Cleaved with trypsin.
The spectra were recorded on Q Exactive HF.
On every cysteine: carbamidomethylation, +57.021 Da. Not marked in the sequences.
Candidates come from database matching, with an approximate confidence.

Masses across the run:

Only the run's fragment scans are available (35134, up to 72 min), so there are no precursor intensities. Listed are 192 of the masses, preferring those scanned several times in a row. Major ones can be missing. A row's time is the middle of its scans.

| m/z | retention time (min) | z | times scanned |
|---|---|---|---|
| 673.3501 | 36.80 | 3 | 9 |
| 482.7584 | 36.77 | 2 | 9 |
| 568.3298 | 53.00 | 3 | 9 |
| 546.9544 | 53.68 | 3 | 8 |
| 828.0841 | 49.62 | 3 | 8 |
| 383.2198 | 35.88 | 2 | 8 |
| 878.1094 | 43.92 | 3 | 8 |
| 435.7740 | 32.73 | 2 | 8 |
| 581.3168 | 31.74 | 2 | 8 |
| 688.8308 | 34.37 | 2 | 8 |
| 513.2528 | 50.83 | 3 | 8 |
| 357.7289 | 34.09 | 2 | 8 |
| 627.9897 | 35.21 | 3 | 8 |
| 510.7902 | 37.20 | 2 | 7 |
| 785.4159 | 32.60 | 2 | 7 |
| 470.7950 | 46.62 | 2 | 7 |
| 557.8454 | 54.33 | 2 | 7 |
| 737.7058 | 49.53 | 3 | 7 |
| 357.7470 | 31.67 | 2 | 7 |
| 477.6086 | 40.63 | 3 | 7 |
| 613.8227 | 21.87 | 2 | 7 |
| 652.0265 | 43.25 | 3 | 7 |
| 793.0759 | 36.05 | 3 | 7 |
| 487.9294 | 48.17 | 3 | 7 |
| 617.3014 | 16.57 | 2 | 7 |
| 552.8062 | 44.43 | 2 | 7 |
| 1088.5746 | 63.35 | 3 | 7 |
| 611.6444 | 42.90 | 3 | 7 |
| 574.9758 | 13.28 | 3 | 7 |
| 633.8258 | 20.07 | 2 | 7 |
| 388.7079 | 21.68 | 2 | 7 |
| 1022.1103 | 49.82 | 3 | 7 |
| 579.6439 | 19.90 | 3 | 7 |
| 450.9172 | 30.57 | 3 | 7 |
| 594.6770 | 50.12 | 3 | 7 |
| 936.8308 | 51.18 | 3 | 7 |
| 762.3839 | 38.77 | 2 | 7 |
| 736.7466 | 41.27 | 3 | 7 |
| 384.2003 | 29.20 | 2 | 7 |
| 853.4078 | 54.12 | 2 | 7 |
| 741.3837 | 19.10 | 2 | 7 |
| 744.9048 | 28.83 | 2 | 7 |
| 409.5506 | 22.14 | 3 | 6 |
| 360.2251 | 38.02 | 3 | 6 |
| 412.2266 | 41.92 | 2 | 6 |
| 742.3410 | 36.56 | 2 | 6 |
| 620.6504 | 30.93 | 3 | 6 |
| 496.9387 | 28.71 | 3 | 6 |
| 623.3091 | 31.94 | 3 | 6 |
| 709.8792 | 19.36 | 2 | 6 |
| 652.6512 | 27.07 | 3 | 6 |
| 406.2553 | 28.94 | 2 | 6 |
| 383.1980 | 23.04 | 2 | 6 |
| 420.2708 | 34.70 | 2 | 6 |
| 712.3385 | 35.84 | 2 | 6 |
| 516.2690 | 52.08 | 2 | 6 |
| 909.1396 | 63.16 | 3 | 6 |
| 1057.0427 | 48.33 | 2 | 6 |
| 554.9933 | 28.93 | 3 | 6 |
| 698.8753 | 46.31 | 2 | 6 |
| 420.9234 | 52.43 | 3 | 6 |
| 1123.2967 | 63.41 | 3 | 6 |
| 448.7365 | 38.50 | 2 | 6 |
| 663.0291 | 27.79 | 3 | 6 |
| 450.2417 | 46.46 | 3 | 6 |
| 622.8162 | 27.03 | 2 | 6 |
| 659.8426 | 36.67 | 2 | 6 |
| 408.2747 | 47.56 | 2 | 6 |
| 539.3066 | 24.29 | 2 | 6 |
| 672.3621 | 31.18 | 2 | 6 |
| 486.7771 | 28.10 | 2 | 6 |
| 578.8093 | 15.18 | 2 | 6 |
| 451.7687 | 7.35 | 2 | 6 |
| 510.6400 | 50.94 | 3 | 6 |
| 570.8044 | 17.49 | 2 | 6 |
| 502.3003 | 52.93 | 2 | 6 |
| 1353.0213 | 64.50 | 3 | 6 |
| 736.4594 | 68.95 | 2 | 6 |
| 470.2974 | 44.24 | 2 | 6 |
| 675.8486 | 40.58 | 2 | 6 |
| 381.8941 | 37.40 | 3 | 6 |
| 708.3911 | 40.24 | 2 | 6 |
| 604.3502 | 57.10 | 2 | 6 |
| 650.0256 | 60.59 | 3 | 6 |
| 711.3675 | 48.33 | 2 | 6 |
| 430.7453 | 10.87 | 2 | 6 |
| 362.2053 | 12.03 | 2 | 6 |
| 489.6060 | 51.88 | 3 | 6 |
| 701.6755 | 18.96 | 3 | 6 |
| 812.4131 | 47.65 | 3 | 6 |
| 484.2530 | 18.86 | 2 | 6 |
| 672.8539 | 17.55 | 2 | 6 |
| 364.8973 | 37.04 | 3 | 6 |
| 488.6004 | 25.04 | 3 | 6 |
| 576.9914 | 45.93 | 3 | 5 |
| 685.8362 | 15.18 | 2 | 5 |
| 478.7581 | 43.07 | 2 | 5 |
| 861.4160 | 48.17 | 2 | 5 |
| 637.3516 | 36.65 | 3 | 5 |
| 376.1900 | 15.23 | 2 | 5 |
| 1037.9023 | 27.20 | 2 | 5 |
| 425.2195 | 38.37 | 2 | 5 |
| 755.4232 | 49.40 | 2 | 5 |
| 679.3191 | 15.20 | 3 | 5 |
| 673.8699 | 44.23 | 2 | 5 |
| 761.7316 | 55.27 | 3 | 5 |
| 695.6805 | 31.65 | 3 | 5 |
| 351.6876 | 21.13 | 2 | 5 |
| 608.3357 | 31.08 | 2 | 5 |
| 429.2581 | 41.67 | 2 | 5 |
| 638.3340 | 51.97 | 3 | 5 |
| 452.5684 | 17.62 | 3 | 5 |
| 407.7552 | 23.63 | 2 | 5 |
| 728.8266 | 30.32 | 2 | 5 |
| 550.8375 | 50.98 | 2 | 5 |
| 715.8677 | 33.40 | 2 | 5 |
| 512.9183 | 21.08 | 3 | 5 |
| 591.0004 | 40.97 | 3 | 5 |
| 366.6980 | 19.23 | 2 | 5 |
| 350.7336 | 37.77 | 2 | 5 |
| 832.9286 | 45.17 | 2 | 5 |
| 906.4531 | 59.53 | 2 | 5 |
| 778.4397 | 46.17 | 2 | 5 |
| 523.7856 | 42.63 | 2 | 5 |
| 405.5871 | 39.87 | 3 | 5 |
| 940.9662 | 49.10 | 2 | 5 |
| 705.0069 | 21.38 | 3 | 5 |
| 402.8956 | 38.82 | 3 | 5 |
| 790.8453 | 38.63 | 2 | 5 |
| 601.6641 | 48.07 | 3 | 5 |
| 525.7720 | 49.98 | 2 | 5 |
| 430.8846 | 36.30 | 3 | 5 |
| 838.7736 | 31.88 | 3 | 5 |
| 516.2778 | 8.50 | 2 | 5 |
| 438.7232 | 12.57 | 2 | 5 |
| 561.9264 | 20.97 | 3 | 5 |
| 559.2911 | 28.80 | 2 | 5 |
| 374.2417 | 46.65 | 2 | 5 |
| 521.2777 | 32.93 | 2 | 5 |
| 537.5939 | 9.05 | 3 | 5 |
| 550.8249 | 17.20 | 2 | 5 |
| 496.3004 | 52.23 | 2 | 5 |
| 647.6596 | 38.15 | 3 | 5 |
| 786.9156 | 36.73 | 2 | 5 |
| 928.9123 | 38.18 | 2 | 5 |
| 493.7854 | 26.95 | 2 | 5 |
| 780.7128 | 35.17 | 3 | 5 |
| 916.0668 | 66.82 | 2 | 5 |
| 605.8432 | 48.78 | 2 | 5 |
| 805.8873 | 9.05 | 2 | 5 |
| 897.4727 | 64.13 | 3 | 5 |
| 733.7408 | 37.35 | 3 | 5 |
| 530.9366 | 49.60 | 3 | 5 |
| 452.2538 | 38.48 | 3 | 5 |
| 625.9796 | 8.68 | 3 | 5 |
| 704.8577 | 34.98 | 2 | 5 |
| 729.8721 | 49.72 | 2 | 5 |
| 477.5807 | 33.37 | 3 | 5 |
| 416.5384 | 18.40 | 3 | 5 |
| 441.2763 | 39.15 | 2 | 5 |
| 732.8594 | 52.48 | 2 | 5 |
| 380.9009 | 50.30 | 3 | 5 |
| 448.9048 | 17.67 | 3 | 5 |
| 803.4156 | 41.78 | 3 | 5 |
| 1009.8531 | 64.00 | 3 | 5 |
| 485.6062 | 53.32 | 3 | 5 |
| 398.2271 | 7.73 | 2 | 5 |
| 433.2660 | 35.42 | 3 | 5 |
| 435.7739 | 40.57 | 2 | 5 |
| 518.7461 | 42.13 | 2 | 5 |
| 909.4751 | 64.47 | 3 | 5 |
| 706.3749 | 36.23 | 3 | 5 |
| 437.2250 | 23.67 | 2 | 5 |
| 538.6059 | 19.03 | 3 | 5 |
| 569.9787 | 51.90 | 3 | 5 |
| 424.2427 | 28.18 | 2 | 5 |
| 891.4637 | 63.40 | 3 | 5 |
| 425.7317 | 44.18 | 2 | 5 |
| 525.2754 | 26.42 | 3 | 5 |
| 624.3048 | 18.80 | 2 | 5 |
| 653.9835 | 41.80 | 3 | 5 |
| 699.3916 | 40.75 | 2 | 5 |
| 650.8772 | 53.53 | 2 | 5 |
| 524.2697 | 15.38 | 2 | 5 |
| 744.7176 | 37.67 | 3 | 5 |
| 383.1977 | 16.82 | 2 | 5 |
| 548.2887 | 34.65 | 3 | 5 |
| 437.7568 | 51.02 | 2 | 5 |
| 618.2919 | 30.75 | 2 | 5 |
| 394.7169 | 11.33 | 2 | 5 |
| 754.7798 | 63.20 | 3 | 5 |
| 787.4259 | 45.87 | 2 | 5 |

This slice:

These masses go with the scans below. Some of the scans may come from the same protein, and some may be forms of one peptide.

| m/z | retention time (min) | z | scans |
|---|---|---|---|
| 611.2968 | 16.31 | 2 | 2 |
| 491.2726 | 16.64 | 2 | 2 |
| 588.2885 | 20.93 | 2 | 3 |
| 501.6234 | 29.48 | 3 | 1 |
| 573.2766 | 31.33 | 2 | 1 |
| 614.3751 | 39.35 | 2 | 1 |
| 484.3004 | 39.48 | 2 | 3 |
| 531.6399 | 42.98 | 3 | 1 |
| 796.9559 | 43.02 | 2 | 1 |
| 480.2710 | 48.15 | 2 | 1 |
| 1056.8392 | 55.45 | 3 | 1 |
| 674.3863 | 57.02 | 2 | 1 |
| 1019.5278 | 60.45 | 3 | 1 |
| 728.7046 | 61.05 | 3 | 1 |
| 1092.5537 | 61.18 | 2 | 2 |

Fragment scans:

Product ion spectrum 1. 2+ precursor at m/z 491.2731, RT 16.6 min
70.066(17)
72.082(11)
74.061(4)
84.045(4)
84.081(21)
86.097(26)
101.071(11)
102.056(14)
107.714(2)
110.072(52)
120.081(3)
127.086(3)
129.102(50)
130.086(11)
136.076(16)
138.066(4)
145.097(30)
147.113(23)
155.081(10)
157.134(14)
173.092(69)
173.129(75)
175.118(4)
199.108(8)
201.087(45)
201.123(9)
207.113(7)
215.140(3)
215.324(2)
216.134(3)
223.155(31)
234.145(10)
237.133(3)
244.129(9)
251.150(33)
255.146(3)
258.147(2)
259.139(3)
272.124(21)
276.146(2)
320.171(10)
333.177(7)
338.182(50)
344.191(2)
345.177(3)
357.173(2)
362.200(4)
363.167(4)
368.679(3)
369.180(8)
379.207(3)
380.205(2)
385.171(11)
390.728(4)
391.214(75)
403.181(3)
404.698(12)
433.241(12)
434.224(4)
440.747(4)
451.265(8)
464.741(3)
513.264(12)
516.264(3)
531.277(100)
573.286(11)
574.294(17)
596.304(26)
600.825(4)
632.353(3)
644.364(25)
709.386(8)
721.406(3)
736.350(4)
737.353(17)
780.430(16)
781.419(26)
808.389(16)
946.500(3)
Likeliest peptide: TVHIPTGEK [confident]
Assigned peaks: 70.066 -> imm. P | 72.082 -> imm. V | 74.061 -> a1 | 84.045 -> imm. E-H2O | 84.081 -> imm. K-NH3 | 86.097 -> imm. L/I | 102.056 -> imm. E | 110.072 -> imm. H | 129.102 -> y1-H2O | 130.086 -> y1-NH3 | 147.113 -> y1 | 173.129 -> a2 | 199.108 -> int. PT | 201.123 -> b2 | 223.155 -> int. HI-CO | 237.133 -> int. VH | 251.150 -> int. HI | 258.147 -> y2-H2O | 320.171 -> b3-H2O | 333.177 -> y3 | 338.182 -> b3 | 385.171 -> int. PTGE | 391.214 -> y7++ | 434.224 -> y4 | 440.747 -> y8++ | 451.265 -> b4 | 513.264 -> y5-H2O | 531.277 -> y5 | 644.364 -> y6 | 781.419 -> y7
Likely also present: TAAYGHFGR, charge 2, m/z 490.24; its peaks: 173.092 -> b2 | 175.118 -> y1 | 244.129 -> b3 | 379.207 -> y3 | 516.264 -> y4 | 573.286 -> y5 | 736.350 -> y6

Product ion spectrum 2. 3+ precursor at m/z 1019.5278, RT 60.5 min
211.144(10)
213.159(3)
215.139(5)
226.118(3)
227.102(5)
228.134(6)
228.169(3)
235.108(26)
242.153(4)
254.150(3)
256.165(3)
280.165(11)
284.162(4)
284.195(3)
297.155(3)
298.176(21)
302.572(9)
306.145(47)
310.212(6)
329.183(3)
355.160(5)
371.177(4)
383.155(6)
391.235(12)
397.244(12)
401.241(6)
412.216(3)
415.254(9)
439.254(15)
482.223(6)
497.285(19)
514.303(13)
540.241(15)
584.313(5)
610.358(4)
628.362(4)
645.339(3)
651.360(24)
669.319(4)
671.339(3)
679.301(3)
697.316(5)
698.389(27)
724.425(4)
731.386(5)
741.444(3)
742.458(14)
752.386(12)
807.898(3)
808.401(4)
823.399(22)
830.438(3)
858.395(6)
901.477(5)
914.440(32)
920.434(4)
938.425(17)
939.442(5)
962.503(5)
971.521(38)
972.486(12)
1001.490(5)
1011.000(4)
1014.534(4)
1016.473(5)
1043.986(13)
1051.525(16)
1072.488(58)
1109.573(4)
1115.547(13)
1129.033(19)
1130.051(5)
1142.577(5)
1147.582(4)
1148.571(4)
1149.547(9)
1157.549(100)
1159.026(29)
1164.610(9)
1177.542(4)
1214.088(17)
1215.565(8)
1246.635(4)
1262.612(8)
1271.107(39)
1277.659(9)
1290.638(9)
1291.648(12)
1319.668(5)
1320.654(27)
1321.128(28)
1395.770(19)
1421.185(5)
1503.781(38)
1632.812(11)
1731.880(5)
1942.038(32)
Likeliest peptide: YAAISQ(-17.03)DNGLVPIVEPEILLDGDHPIER [tentative] or YAAISQDN(-17.03)GLVPIVEPEILLDGDHPIER [doubtful]
Assigned peaks (first sequence): 235.108 -> b2 | 256.165 -> int. AAI | 306.145 -> b3 | 310.212 -> int. LVP | 439.254 -> int. PIVE | 514.303 -> y4 | 651.360 -> y5 | 752.386 -> y13++ | 807.898 -> y14-H2O++ | 808.401 -> y14-NH3++ | 823.399 -> y7 | 920.434 -> y8-H2O | 938.425 -> y8 | 962.503 -> y17-H2O++ | 971.521 -> y17++ | 1016.473 -> b10 | 1051.525 -> y9 | 1115.547 -> b11 | 1147.582 -> y10-NH3 | 1164.610 -> y10 | 1319.668 -> y24++ | 1320.654 -> b25++ | 1503.781 -> y13 | 1632.812 -> y14 | 1731.880 -> y15 | 1942.038 -> y17

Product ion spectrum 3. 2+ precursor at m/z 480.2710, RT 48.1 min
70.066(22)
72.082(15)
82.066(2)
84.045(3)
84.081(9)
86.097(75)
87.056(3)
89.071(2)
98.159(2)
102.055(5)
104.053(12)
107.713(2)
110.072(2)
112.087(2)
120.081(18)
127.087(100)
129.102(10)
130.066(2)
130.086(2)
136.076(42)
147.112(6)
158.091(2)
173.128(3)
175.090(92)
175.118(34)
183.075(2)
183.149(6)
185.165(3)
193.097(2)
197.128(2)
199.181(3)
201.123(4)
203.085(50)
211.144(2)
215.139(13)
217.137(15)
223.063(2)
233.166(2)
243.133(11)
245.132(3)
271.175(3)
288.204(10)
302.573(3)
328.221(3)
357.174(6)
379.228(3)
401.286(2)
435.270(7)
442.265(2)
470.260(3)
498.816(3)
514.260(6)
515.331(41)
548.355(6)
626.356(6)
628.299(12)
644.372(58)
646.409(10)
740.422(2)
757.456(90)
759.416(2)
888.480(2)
Likeliest peptide: AMLENILR [confident]
Assigned peaks: 84.045 -> imm. E-H2O | 86.097 -> imm. L/I | 87.056 -> imm. N | 102.055 -> imm. E | 104.053 -> imm. M | 112.087 -> imm. R-NH3 | 158.091 -> y1-NH3 | 175.090 -> a2 | 175.118 -> y1 | 203.085 -> b2 | 215.139 -> int. LE-CO | 217.137 -> int. ML-CO | 243.133 -> int. LE | 245.132 -> int. ML | 271.175 -> y2-NH3 | 288.204 -> y2 | 357.174 -> int. LEN | 379.228 -> y6++ | 401.286 -> y3 | 470.260 -> int. LENI | 515.331 -> y4 | 626.356 -> y5-H2O | 644.372 -> y5 | 740.422 -> y6-NH3 | 757.456 -> y6 | 888.480 -> y7

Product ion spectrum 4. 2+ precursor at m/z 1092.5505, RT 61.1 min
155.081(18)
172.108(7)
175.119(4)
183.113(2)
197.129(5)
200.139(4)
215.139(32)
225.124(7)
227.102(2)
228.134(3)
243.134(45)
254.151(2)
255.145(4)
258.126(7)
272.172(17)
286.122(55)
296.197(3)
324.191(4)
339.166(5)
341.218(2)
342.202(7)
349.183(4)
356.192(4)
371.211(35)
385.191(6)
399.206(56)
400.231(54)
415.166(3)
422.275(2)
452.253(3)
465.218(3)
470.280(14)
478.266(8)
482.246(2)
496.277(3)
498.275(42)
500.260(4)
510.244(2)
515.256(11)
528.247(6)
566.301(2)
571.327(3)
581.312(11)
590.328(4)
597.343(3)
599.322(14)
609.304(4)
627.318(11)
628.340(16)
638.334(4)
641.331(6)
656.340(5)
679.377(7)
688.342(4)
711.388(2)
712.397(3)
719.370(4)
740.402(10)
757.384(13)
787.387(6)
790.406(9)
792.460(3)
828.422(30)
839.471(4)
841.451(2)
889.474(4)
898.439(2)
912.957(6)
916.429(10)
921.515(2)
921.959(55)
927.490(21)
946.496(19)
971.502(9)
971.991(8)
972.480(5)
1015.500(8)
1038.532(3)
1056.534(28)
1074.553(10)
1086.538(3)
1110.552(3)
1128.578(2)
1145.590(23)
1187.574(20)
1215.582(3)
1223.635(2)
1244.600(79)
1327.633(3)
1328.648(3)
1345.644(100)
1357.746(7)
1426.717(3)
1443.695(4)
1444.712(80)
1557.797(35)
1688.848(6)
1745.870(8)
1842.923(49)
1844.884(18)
Likeliest peptide: EIVPGMIVTGMEVAEIDGAPR [confident]
Assigned peaks: 155.081 -> int. PG | 175.119 -> y1 | 197.129 -> int. VP | 215.139 -> a2 | 225.124 -> b2-H2O | 243.134 -> b2 | 254.151 -> int. VPG | 255.145 -> y2-NH3 | 272.172 -> y2 | 286.122 -> int. PGM | 324.191 -> b3-H2O | 342.202 -> b3 | 385.191 -> int. VPGM | 399.206 -> int. PGMI | 400.231 -> y4 | 478.266 -> b5-H2O | 496.277 -> b5 | 498.275 -> int. PGMIV | 515.256 -> y5 | 599.322 -> a6 | 609.304 -> b6-H2O | 627.318 -> b6 | 628.340 -> y6 | 740.402 -> b7 | 757.384 -> y7 | 828.422 -> y8 | 839.471 -> b8 | 912.957 -> y18-H2O++ | 921.959 -> y18++ | 927.490 -> y9 | 971.502 -> y19++ | 1038.532 -> y10-H2O | 1056.534 -> y10 | 1128.578 -> b11 | 1187.574 -> y11 | 1244.600 -> y12 | 1327.633 -> y13-H2O | 1345.644 -> y13 | 1444.712 -> y14 | 1557.797 -> y15 | 1688.848 -> y16 | 1745.870 -> y17 | 1842.923 -> y18
Likely also present: QVQLNILEVKNPEVDAQLVAQGVAEQLSSR, charge 3, m/z 1092.60; its peaks: 228.134 -> b2 | 349.183 -> y3 | 356.192 -> b3 | 590.328 -> y5 | 719.370 -> y6 | 790.406 -> y7 | 889.474 -> y8 | 946.496 -> y9 | 1074.553 -> y10 | 1145.590 -> y11 | 1357.746 -> y13

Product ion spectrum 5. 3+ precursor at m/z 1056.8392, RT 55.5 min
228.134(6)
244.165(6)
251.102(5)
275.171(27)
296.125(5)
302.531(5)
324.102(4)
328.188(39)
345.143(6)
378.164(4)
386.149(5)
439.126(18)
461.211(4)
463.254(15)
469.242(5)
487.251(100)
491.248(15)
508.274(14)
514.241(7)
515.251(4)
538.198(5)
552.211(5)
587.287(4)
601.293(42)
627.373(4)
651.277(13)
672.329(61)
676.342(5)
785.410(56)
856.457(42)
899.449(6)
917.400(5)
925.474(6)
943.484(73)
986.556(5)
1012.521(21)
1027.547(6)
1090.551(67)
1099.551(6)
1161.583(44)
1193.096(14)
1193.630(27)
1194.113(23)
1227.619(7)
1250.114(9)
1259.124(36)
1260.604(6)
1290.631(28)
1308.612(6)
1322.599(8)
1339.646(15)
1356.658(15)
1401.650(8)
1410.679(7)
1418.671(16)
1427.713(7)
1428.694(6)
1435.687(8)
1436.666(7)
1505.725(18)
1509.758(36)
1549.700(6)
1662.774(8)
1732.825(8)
Likeliest peptide: IVDYCPAGCKGTINLSQEAFSAIANPDAGK selected as M+1 [fairly confident]
Assigned peaks: 228.134 -> int. IN | 275.171 -> y3 | 324.102 -> int. YC | 328.188 -> b3 | 345.143 -> int. SQE | 378.164 -> int. VDY | 386.149 -> int. CPAG | 439.126 -> int. DYC | 463.254 -> a4 | 469.242 -> y5-H2O | 487.251 -> y5 | 491.248 -> b4 | 514.241 -> int. PAGCK | 538.198 -> int. VDYC | 601.293 -> y6 | 651.277 -> b5 | 672.329 -> y7 | 785.410 -> y8 | 856.457 -> y9 | 925.474 -> y10-H2O | 943.484 -> y10 | 1090.551 -> y11 | 1161.583 -> y12 | 1250.114 -> y25-H2O++ | 1259.124 -> y25++ | 1290.631 -> y13 | 1322.599 -> b12 | 1401.650 -> y14-NH3 | 1418.671 -> y14 | 1435.687 -> b13 | 1505.725 -> y15 | 1549.700 -> b14 | 1662.774 -> b15 | 1732.825 -> y17

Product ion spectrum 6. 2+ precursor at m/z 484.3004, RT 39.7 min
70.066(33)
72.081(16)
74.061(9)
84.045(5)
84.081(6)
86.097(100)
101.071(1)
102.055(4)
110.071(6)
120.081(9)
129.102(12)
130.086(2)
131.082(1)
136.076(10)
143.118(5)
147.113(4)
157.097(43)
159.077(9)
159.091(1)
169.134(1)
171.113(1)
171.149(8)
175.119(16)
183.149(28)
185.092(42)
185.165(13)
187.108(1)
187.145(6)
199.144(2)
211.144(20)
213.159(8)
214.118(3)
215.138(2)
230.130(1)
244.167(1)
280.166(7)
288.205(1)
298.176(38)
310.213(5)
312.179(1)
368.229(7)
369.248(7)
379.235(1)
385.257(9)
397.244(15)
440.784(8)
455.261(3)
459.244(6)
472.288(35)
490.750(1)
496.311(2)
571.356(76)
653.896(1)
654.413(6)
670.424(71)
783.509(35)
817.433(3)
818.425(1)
Likeliest peptide: SPIVVSPLR [confident]
Assigned peaks: 70.066 -> imm. P | 72.081 -> imm. V | 86.097 -> imm. L/I | 157.097 -> a2 | 171.149 -> int. VV-CO | 175.119 -> y1 | 183.149 -> int. PI-CO | 185.092 -> b2 | 185.165 -> int. IV-CO | 187.108 -> int. VS | 199.144 -> int. VV | 211.144 -> int. PI | 213.159 -> int. IV | 280.166 -> b3-H2O | 288.205 -> y2 | 298.176 -> b3 | 310.213 -> int. PIV | 368.229 -> y3-NH3 | 369.248 -> a4 | 379.235 -> b4-H2O | 385.257 -> y3 | 397.244 -> b4 | 440.784 -> y8++ | 455.261 -> y4-NH3 | 472.288 -> y4 | 496.311 -> b5 | 571.356 -> y5 | 670.424 -> y6 | 783.509 -> y7

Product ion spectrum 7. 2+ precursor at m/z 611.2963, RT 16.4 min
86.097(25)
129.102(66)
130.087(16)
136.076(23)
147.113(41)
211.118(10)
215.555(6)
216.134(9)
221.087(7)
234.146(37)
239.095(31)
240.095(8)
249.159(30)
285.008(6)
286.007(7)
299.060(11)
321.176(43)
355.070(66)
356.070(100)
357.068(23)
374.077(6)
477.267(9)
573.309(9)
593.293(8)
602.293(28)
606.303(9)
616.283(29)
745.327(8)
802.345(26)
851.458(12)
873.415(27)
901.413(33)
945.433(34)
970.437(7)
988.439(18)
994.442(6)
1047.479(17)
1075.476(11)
Likeliest peptide: ARSWDEGVSSK [confident]
Assigned peaks: 129.102 -> y1-H2O | 130.087 -> y1-NH3 | 147.113 -> y1 | 211.118 -> b2-NH3 | 216.134 -> y2-H2O | 234.146 -> y2 | 321.176 -> y3 | 477.267 -> y5 | 602.293 -> prec-H2O++ | 606.303 -> y6 | 616.283 -> b5 | 745.327 -> b6 | 802.345 -> b7 | 873.415 -> a8 | 901.413 -> b8 | 970.437 -> b9-H2O | 988.439 -> b9 | 994.442 -> y9 | 1047.479 -> a10 | 1075.476 -> b10

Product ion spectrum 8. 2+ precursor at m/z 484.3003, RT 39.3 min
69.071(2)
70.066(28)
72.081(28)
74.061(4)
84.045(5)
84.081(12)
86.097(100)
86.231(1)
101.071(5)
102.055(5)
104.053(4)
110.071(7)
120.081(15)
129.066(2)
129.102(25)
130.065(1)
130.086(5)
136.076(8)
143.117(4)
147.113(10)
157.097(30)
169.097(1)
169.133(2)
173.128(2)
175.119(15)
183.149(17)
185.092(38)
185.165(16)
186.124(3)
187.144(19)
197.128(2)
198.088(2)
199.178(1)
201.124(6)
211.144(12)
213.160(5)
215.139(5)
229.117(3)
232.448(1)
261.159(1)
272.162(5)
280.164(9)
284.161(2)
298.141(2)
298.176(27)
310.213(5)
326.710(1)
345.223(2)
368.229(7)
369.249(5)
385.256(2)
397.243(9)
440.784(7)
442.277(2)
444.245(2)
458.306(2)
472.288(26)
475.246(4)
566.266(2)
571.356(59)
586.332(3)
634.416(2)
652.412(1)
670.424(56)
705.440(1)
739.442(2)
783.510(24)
Same precursor as scan 6 and at about the same time. Recurring here: scan 6's b4, y1, y3, y4, y5, y6, y7 and y8++.
Likeliest peptide: SPIVVSPLR [confident]
Assigned peaks: 70.066 -> imm. P | 72.081 -> imm. V | 86.097 -> imm. L/I | 157.097 -> a2 | 175.119 -> y1 | 183.149 -> int. PI-CO | 185.092 -> b2 | 185.165 -> int. IV-CO | 211.144 -> int. PI | 213.160 -> int. IV | 280.164 -> b3-H2O | 284.161 -> int. VSP | 298.176 -> b3 | 310.213 -> int. PIV | 326.710 -> y6-H2O++ | 368.229 -> y3-NH3 | 369.249 -> a4 | 385.256 -> y3 | 397.243 -> b4 | 440.784 -> y8++ | 472.288 -> y4 | 571.356 -> y5 | 652.412 -> y6-H2O | 670.424 -> y6 | 783.510 -> y7

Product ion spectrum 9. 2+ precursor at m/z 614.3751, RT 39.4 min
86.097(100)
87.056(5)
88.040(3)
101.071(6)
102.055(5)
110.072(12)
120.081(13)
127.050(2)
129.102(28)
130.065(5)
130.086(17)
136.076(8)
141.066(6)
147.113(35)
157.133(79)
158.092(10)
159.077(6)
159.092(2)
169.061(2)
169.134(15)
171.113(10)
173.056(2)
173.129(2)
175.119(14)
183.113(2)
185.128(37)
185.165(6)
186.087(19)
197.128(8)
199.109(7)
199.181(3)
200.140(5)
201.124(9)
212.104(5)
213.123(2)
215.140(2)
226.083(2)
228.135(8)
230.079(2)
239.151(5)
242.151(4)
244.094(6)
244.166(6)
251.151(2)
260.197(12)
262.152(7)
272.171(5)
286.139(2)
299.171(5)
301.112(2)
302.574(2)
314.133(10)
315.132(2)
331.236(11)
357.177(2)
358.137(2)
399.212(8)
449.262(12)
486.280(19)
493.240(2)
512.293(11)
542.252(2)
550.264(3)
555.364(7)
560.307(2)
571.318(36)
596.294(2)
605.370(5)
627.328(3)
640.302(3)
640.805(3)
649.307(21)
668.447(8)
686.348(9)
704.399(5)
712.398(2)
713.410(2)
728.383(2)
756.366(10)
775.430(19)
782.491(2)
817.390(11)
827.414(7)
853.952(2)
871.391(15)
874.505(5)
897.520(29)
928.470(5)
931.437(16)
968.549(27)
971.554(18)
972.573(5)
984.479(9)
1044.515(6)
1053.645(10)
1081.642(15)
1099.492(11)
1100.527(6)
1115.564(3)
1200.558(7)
Likeliest peptide: VRISVLNDALK [confident]
Assigned peaks: 86.097 -> imm. L/I | 87.056 -> imm. N | 88.040 -> imm. D | 129.102 -> y1-H2O | 130.086 -> y1-NH3 | 147.113 -> y1 | 239.151 -> b2-NH3 | 260.197 -> y2 | 331.236 -> y3 | 449.262 -> b8++ | 555.364 -> b5 | 560.307 -> y5 | 605.370 -> prec-H2O++ | 668.447 -> b6 | 782.491 -> b7 | 897.520 -> b8 | 968.549 -> b9 | 972.573 -> y9 | 1053.645 -> a10 | 1081.642 -> b10
Likely also present: IAINMDPTTPR, charge 2, m/z 614.82; its peaks: 175.119 -> y1 | 185.128 -> b2 | 272.171 -> y2 | 571.318 -> y5 | 686.348 -> y6 | 817.390 -> y7 | 931.437 -> y8 | 1044.515 -> y9

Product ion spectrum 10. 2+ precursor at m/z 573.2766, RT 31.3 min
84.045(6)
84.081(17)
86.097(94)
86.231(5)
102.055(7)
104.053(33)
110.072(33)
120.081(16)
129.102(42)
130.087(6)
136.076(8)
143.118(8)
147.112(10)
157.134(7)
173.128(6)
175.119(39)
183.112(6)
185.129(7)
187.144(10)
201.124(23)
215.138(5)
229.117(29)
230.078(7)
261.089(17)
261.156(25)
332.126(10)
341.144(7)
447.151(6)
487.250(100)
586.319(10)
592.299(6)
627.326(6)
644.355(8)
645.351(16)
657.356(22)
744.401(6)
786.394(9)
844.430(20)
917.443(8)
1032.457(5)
Likeliest peptide: LDMEAVPENK [confident]
Assigned peaks: 84.045 -> imm. E-H2O | 84.081 -> imm. K-NH3 | 86.097 -> imm. L/I | 102.055 -> imm. E | 104.053 -> imm. M | 129.102 -> y1-H2O | 130.087 -> y1-NH3 | 147.112 -> y1 | 201.124 -> a2 | 229.117 -> b2 | 261.089 -> int. ME | 261.156 -> y2 | 332.126 -> int. MEA | 341.144 -> int. PEN | 447.151 -> int. DMEA | 487.250 -> y4 | 586.319 -> y5 | 657.356 -> y6 | 786.394 -> y7 | 917.443 -> y8 | 1032.457 -> y9

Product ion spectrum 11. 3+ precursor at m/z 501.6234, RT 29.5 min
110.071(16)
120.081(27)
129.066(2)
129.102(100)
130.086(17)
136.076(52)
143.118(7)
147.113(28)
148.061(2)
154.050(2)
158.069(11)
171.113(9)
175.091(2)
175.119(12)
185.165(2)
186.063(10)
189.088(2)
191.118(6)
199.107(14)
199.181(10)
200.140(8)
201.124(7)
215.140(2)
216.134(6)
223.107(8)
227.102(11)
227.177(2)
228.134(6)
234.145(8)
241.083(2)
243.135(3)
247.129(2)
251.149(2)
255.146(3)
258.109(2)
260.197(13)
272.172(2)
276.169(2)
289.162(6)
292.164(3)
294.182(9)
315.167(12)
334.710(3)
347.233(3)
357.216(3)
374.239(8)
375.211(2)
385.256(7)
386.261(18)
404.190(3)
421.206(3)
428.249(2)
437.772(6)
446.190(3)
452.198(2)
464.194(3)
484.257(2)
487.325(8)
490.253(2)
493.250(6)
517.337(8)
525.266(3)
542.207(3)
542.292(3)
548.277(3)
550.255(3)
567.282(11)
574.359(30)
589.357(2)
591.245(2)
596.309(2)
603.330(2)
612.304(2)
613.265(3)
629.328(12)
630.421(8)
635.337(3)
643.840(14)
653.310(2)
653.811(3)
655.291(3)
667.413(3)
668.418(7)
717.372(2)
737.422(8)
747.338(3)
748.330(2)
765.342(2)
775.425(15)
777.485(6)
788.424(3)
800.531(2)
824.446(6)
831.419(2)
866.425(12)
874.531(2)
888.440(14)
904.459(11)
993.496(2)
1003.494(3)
Likeliest peptide: KAVENSPFLEKLK [confident]
Assigned peaks: 120.081 -> imm. F | 129.102 -> y1-H2O | 130.086 -> y1-NH3 | 147.113 -> y1 | 200.140 -> b2 | 260.197 -> y2 | 315.167 -> b6++ | 428.249 -> b4 | 437.772 -> y7++ | 517.337 -> y4 | 525.266 -> b5-NH3 | 542.292 -> b5 | 612.304 -> b6-NH3 | 629.328 -> b6 | 630.421 -> y5 | 643.840 -> y11-NH3++ | 777.485 -> y6 | 874.531 -> y7

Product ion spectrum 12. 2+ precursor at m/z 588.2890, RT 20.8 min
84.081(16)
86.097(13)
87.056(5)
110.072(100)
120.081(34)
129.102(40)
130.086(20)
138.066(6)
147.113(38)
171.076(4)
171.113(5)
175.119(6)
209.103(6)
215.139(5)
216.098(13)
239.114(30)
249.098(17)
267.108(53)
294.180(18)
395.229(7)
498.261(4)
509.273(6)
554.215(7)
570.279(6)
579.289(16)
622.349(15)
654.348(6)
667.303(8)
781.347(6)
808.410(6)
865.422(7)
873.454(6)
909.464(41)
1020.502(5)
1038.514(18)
Likeliest peptide: HETADINTFK [confident]
Assigned peaks: 84.081 -> imm. K-NH3 | 86.097 -> imm. L/I | 87.056 -> imm. N | 110.072 -> imm. H | 120.081 -> imm. F | 129.102 -> y1-H2O | 130.086 -> y1-NH3 | 147.113 -> y1 | 216.098 -> int. NT | 239.114 -> a2 | 249.098 -> b2-H2O | 267.108 -> b2 | 294.180 -> y2 | 395.229 -> y3 | 509.273 -> y4 | 554.215 -> b5 | 579.289 -> prec-H2O++ | 622.349 -> y5 | 667.303 -> b6 | 781.347 -> b7 | 808.410 -> y7 | 909.464 -> y8 | 1020.502 -> y9-H2O | 1038.514 -> y9

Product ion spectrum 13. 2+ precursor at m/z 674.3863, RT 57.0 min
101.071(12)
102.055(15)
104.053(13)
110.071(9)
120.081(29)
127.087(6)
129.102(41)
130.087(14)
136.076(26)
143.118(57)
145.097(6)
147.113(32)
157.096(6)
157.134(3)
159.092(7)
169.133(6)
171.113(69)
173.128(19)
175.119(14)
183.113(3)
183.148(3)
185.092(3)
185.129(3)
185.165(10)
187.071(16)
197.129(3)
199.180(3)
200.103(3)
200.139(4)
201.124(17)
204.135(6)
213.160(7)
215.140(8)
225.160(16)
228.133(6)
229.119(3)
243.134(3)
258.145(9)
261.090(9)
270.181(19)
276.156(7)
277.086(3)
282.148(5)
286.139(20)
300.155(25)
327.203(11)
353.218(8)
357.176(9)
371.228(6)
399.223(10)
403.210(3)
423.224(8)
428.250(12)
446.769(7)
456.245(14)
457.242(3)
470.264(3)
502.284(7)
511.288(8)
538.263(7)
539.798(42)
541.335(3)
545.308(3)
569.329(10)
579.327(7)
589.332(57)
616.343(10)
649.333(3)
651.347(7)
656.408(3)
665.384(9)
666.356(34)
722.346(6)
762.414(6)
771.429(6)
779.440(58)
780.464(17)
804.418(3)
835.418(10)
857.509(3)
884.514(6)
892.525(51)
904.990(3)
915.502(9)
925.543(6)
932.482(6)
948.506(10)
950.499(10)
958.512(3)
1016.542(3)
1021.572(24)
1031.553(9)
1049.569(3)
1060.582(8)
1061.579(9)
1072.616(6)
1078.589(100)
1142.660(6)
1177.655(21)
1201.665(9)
Likeliest peptide: GLVGEIISRFEK [confident]
Assigned peaks: 102.055 -> imm. E | 120.081 -> imm. F | 129.102 -> y1-H2O | 130.087 -> y1-NH3 | 143.118 -> a2 | 147.113 -> y1 | 157.096 -> int. VG | 171.113 -> b2 | 173.128 -> int. IS-CO | 183.113 -> int. IS-H2O | 185.165 -> int. LV-CO | 187.071 -> int. GE | 201.124 -> int. IS | 213.160 -> int. LV | 215.140 -> int. EI-CO | 243.134 -> int. EI | 258.145 -> y2-H2O | 270.181 -> b3 | 276.156 -> y2 | 286.139 -> int. VGE | 300.155 -> int. GEI | 327.203 -> b4 | 399.223 -> int. LVGE | 423.224 -> y3 | 428.250 -> a5 | 446.769 -> y7++ | 456.245 -> b5 | 502.284 -> y8-H2O++ | 511.288 -> y8++ | 539.798 -> y9++ | 541.335 -> a6 | 569.329 -> b6 | 579.327 -> y4 | 589.332 -> y10++ | 649.333 -> y5-NH3 | 665.384 -> prec-H2O++ | 666.356 -> y5 | 762.414 -> y6-NH3 | 779.440 -> y6 | 892.525 -> y7 | 925.543 -> b9 | 1021.572 -> y8 | 1060.582 -> y9-H2O | 1061.579 -> y9-H2O iso1 | 1072.616 -> b10 | 1078.589 -> y9 | 1177.655 -> y10 | 1201.665 -> b11

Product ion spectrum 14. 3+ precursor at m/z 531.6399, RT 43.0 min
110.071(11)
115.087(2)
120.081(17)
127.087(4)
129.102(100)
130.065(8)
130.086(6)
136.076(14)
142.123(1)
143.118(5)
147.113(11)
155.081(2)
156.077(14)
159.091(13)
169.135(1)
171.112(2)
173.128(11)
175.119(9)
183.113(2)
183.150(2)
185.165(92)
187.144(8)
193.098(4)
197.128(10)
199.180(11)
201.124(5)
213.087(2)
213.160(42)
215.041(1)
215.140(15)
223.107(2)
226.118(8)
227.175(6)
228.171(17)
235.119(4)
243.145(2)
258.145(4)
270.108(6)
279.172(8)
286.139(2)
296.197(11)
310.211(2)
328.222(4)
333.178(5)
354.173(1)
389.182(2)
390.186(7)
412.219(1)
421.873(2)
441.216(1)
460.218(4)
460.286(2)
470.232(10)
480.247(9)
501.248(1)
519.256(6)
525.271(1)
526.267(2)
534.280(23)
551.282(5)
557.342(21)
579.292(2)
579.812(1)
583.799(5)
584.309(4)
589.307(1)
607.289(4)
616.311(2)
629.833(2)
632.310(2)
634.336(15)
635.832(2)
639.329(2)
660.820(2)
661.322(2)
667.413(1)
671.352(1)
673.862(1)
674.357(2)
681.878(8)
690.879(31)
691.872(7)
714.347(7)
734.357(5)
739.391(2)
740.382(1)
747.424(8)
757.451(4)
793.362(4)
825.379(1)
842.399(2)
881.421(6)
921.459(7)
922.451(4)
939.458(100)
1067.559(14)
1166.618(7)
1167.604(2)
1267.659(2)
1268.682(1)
Likeliest peptide: no confident match

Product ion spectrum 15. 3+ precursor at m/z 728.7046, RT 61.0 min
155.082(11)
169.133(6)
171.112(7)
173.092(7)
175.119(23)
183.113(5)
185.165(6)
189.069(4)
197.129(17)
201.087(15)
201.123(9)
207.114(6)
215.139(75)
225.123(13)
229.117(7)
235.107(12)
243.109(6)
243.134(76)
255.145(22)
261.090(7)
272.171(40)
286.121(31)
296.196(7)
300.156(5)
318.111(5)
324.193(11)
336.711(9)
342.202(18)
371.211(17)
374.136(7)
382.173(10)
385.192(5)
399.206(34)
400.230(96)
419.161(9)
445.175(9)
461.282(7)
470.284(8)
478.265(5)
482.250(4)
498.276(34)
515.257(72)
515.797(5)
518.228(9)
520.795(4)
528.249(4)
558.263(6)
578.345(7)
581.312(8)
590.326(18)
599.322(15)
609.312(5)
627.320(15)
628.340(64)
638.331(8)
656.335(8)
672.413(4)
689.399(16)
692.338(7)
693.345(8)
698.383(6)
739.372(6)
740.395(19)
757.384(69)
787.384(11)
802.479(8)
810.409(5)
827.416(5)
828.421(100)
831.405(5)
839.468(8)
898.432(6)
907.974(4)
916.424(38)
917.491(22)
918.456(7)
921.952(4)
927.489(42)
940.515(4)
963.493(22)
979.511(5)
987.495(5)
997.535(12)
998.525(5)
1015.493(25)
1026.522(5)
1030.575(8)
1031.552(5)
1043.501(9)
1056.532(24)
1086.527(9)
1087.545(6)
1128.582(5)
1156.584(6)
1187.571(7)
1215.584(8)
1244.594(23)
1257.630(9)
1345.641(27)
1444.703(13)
The same neutral mass as scan 4, in a different charge state and at about the same time. Shared peaks include scan 4's y8, y9, y10, y11, y12, y13, y14 and y18++.
Likeliest peptide: EIVPGMIVTGMEVAEIDGAPR [confident]
Assigned peaks: 155.082 -> int. PG | 169.133 -> int. VP-CO | 171.112 -> int. VA | 173.092 -> int. AE-CO | 175.119 -> y1 | 183.113 -> int. VT-H2O | 189.069 -> int. GM | 197.129 -> int. VP | 201.087 -> int. AE | 201.123 -> int. VT | 215.139 -> a2 | 225.123 -> b2-H2O | 229.117 -> int. EV | 243.134 -> b2 | 255.145 -> y2-NH3 | 261.090 -> int. ME | 272.171 -> y2 | 286.121 -> int. PGM | 300.156 -> int. EVA | 318.111 -> int. GME | 324.193 -> b3-H2O | 342.202 -> b3 | 385.192 -> int. VPGM | 399.206 -> int. PGMI | 400.230 -> y4 | 419.161 -> int. TGME | 478.265 -> b5-H2O | 498.276 -> int. PGMIV | 515.257 -> y5 | 599.322 -> a6 | 609.312 -> b6-H2O | 627.320 -> b6 | 628.340 -> y6 | 739.372 -> y7-H2O | 740.395 -> b7 | 757.384 -> y7 | 810.409 -> y8-H2O | 828.421 -> y8 | 839.468 -> b8 | 921.952 -> y18++ | 927.489 -> y9 | 940.515 -> b9 | 997.535 -> b10 | 1056.532 -> y10 | 1128.582 -> b11 | 1187.571 -> y11 | 1244.594 -> y12 | 1257.630 -> b12 | 1345.641 -> y13 | 1444.703 -> y14

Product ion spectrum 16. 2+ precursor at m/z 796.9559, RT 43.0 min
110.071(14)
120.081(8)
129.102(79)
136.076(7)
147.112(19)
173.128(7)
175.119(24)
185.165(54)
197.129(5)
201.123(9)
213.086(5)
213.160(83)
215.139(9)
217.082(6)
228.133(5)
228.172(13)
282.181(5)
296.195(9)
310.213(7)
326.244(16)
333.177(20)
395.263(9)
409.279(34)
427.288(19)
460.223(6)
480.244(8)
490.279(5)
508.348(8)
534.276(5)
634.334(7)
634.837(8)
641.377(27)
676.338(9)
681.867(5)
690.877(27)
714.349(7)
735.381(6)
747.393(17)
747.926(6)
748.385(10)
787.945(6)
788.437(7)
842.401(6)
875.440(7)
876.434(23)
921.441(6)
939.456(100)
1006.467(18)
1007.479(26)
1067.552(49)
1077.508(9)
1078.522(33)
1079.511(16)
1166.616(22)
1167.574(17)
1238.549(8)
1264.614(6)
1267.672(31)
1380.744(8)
Likeliest peptide: unassigned

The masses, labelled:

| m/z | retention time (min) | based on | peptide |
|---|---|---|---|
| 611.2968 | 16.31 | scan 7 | ARSWDEGVSSK |
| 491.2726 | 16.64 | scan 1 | TVHIPTGEK |
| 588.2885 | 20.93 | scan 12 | HETADINTFK |
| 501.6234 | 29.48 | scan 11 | KAVENSPFLEKLK |
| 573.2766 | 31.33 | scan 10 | LDMEAVPENK |
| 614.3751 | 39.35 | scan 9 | VRISVLNDALK |
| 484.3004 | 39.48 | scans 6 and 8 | SPIVVSPLR |
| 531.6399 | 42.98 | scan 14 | unknown |
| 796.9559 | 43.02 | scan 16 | unknown |
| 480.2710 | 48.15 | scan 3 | AMLENILR |
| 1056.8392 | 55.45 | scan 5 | IVDYCPAGCKGTINLSQEAFSAIANPDAGK selected as M+1 |
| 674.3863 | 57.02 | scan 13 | GLVGEIISRFEK |
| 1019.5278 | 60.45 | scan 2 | YAAISQ(-17.03)DNGLVPIVEPEILLDGDHPIER (uncertain) |
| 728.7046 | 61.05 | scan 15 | EIVPGMIVTGMEVAEIDGAPR |
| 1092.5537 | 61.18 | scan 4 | EIVPGMIVTGMEVAEIDGAPR |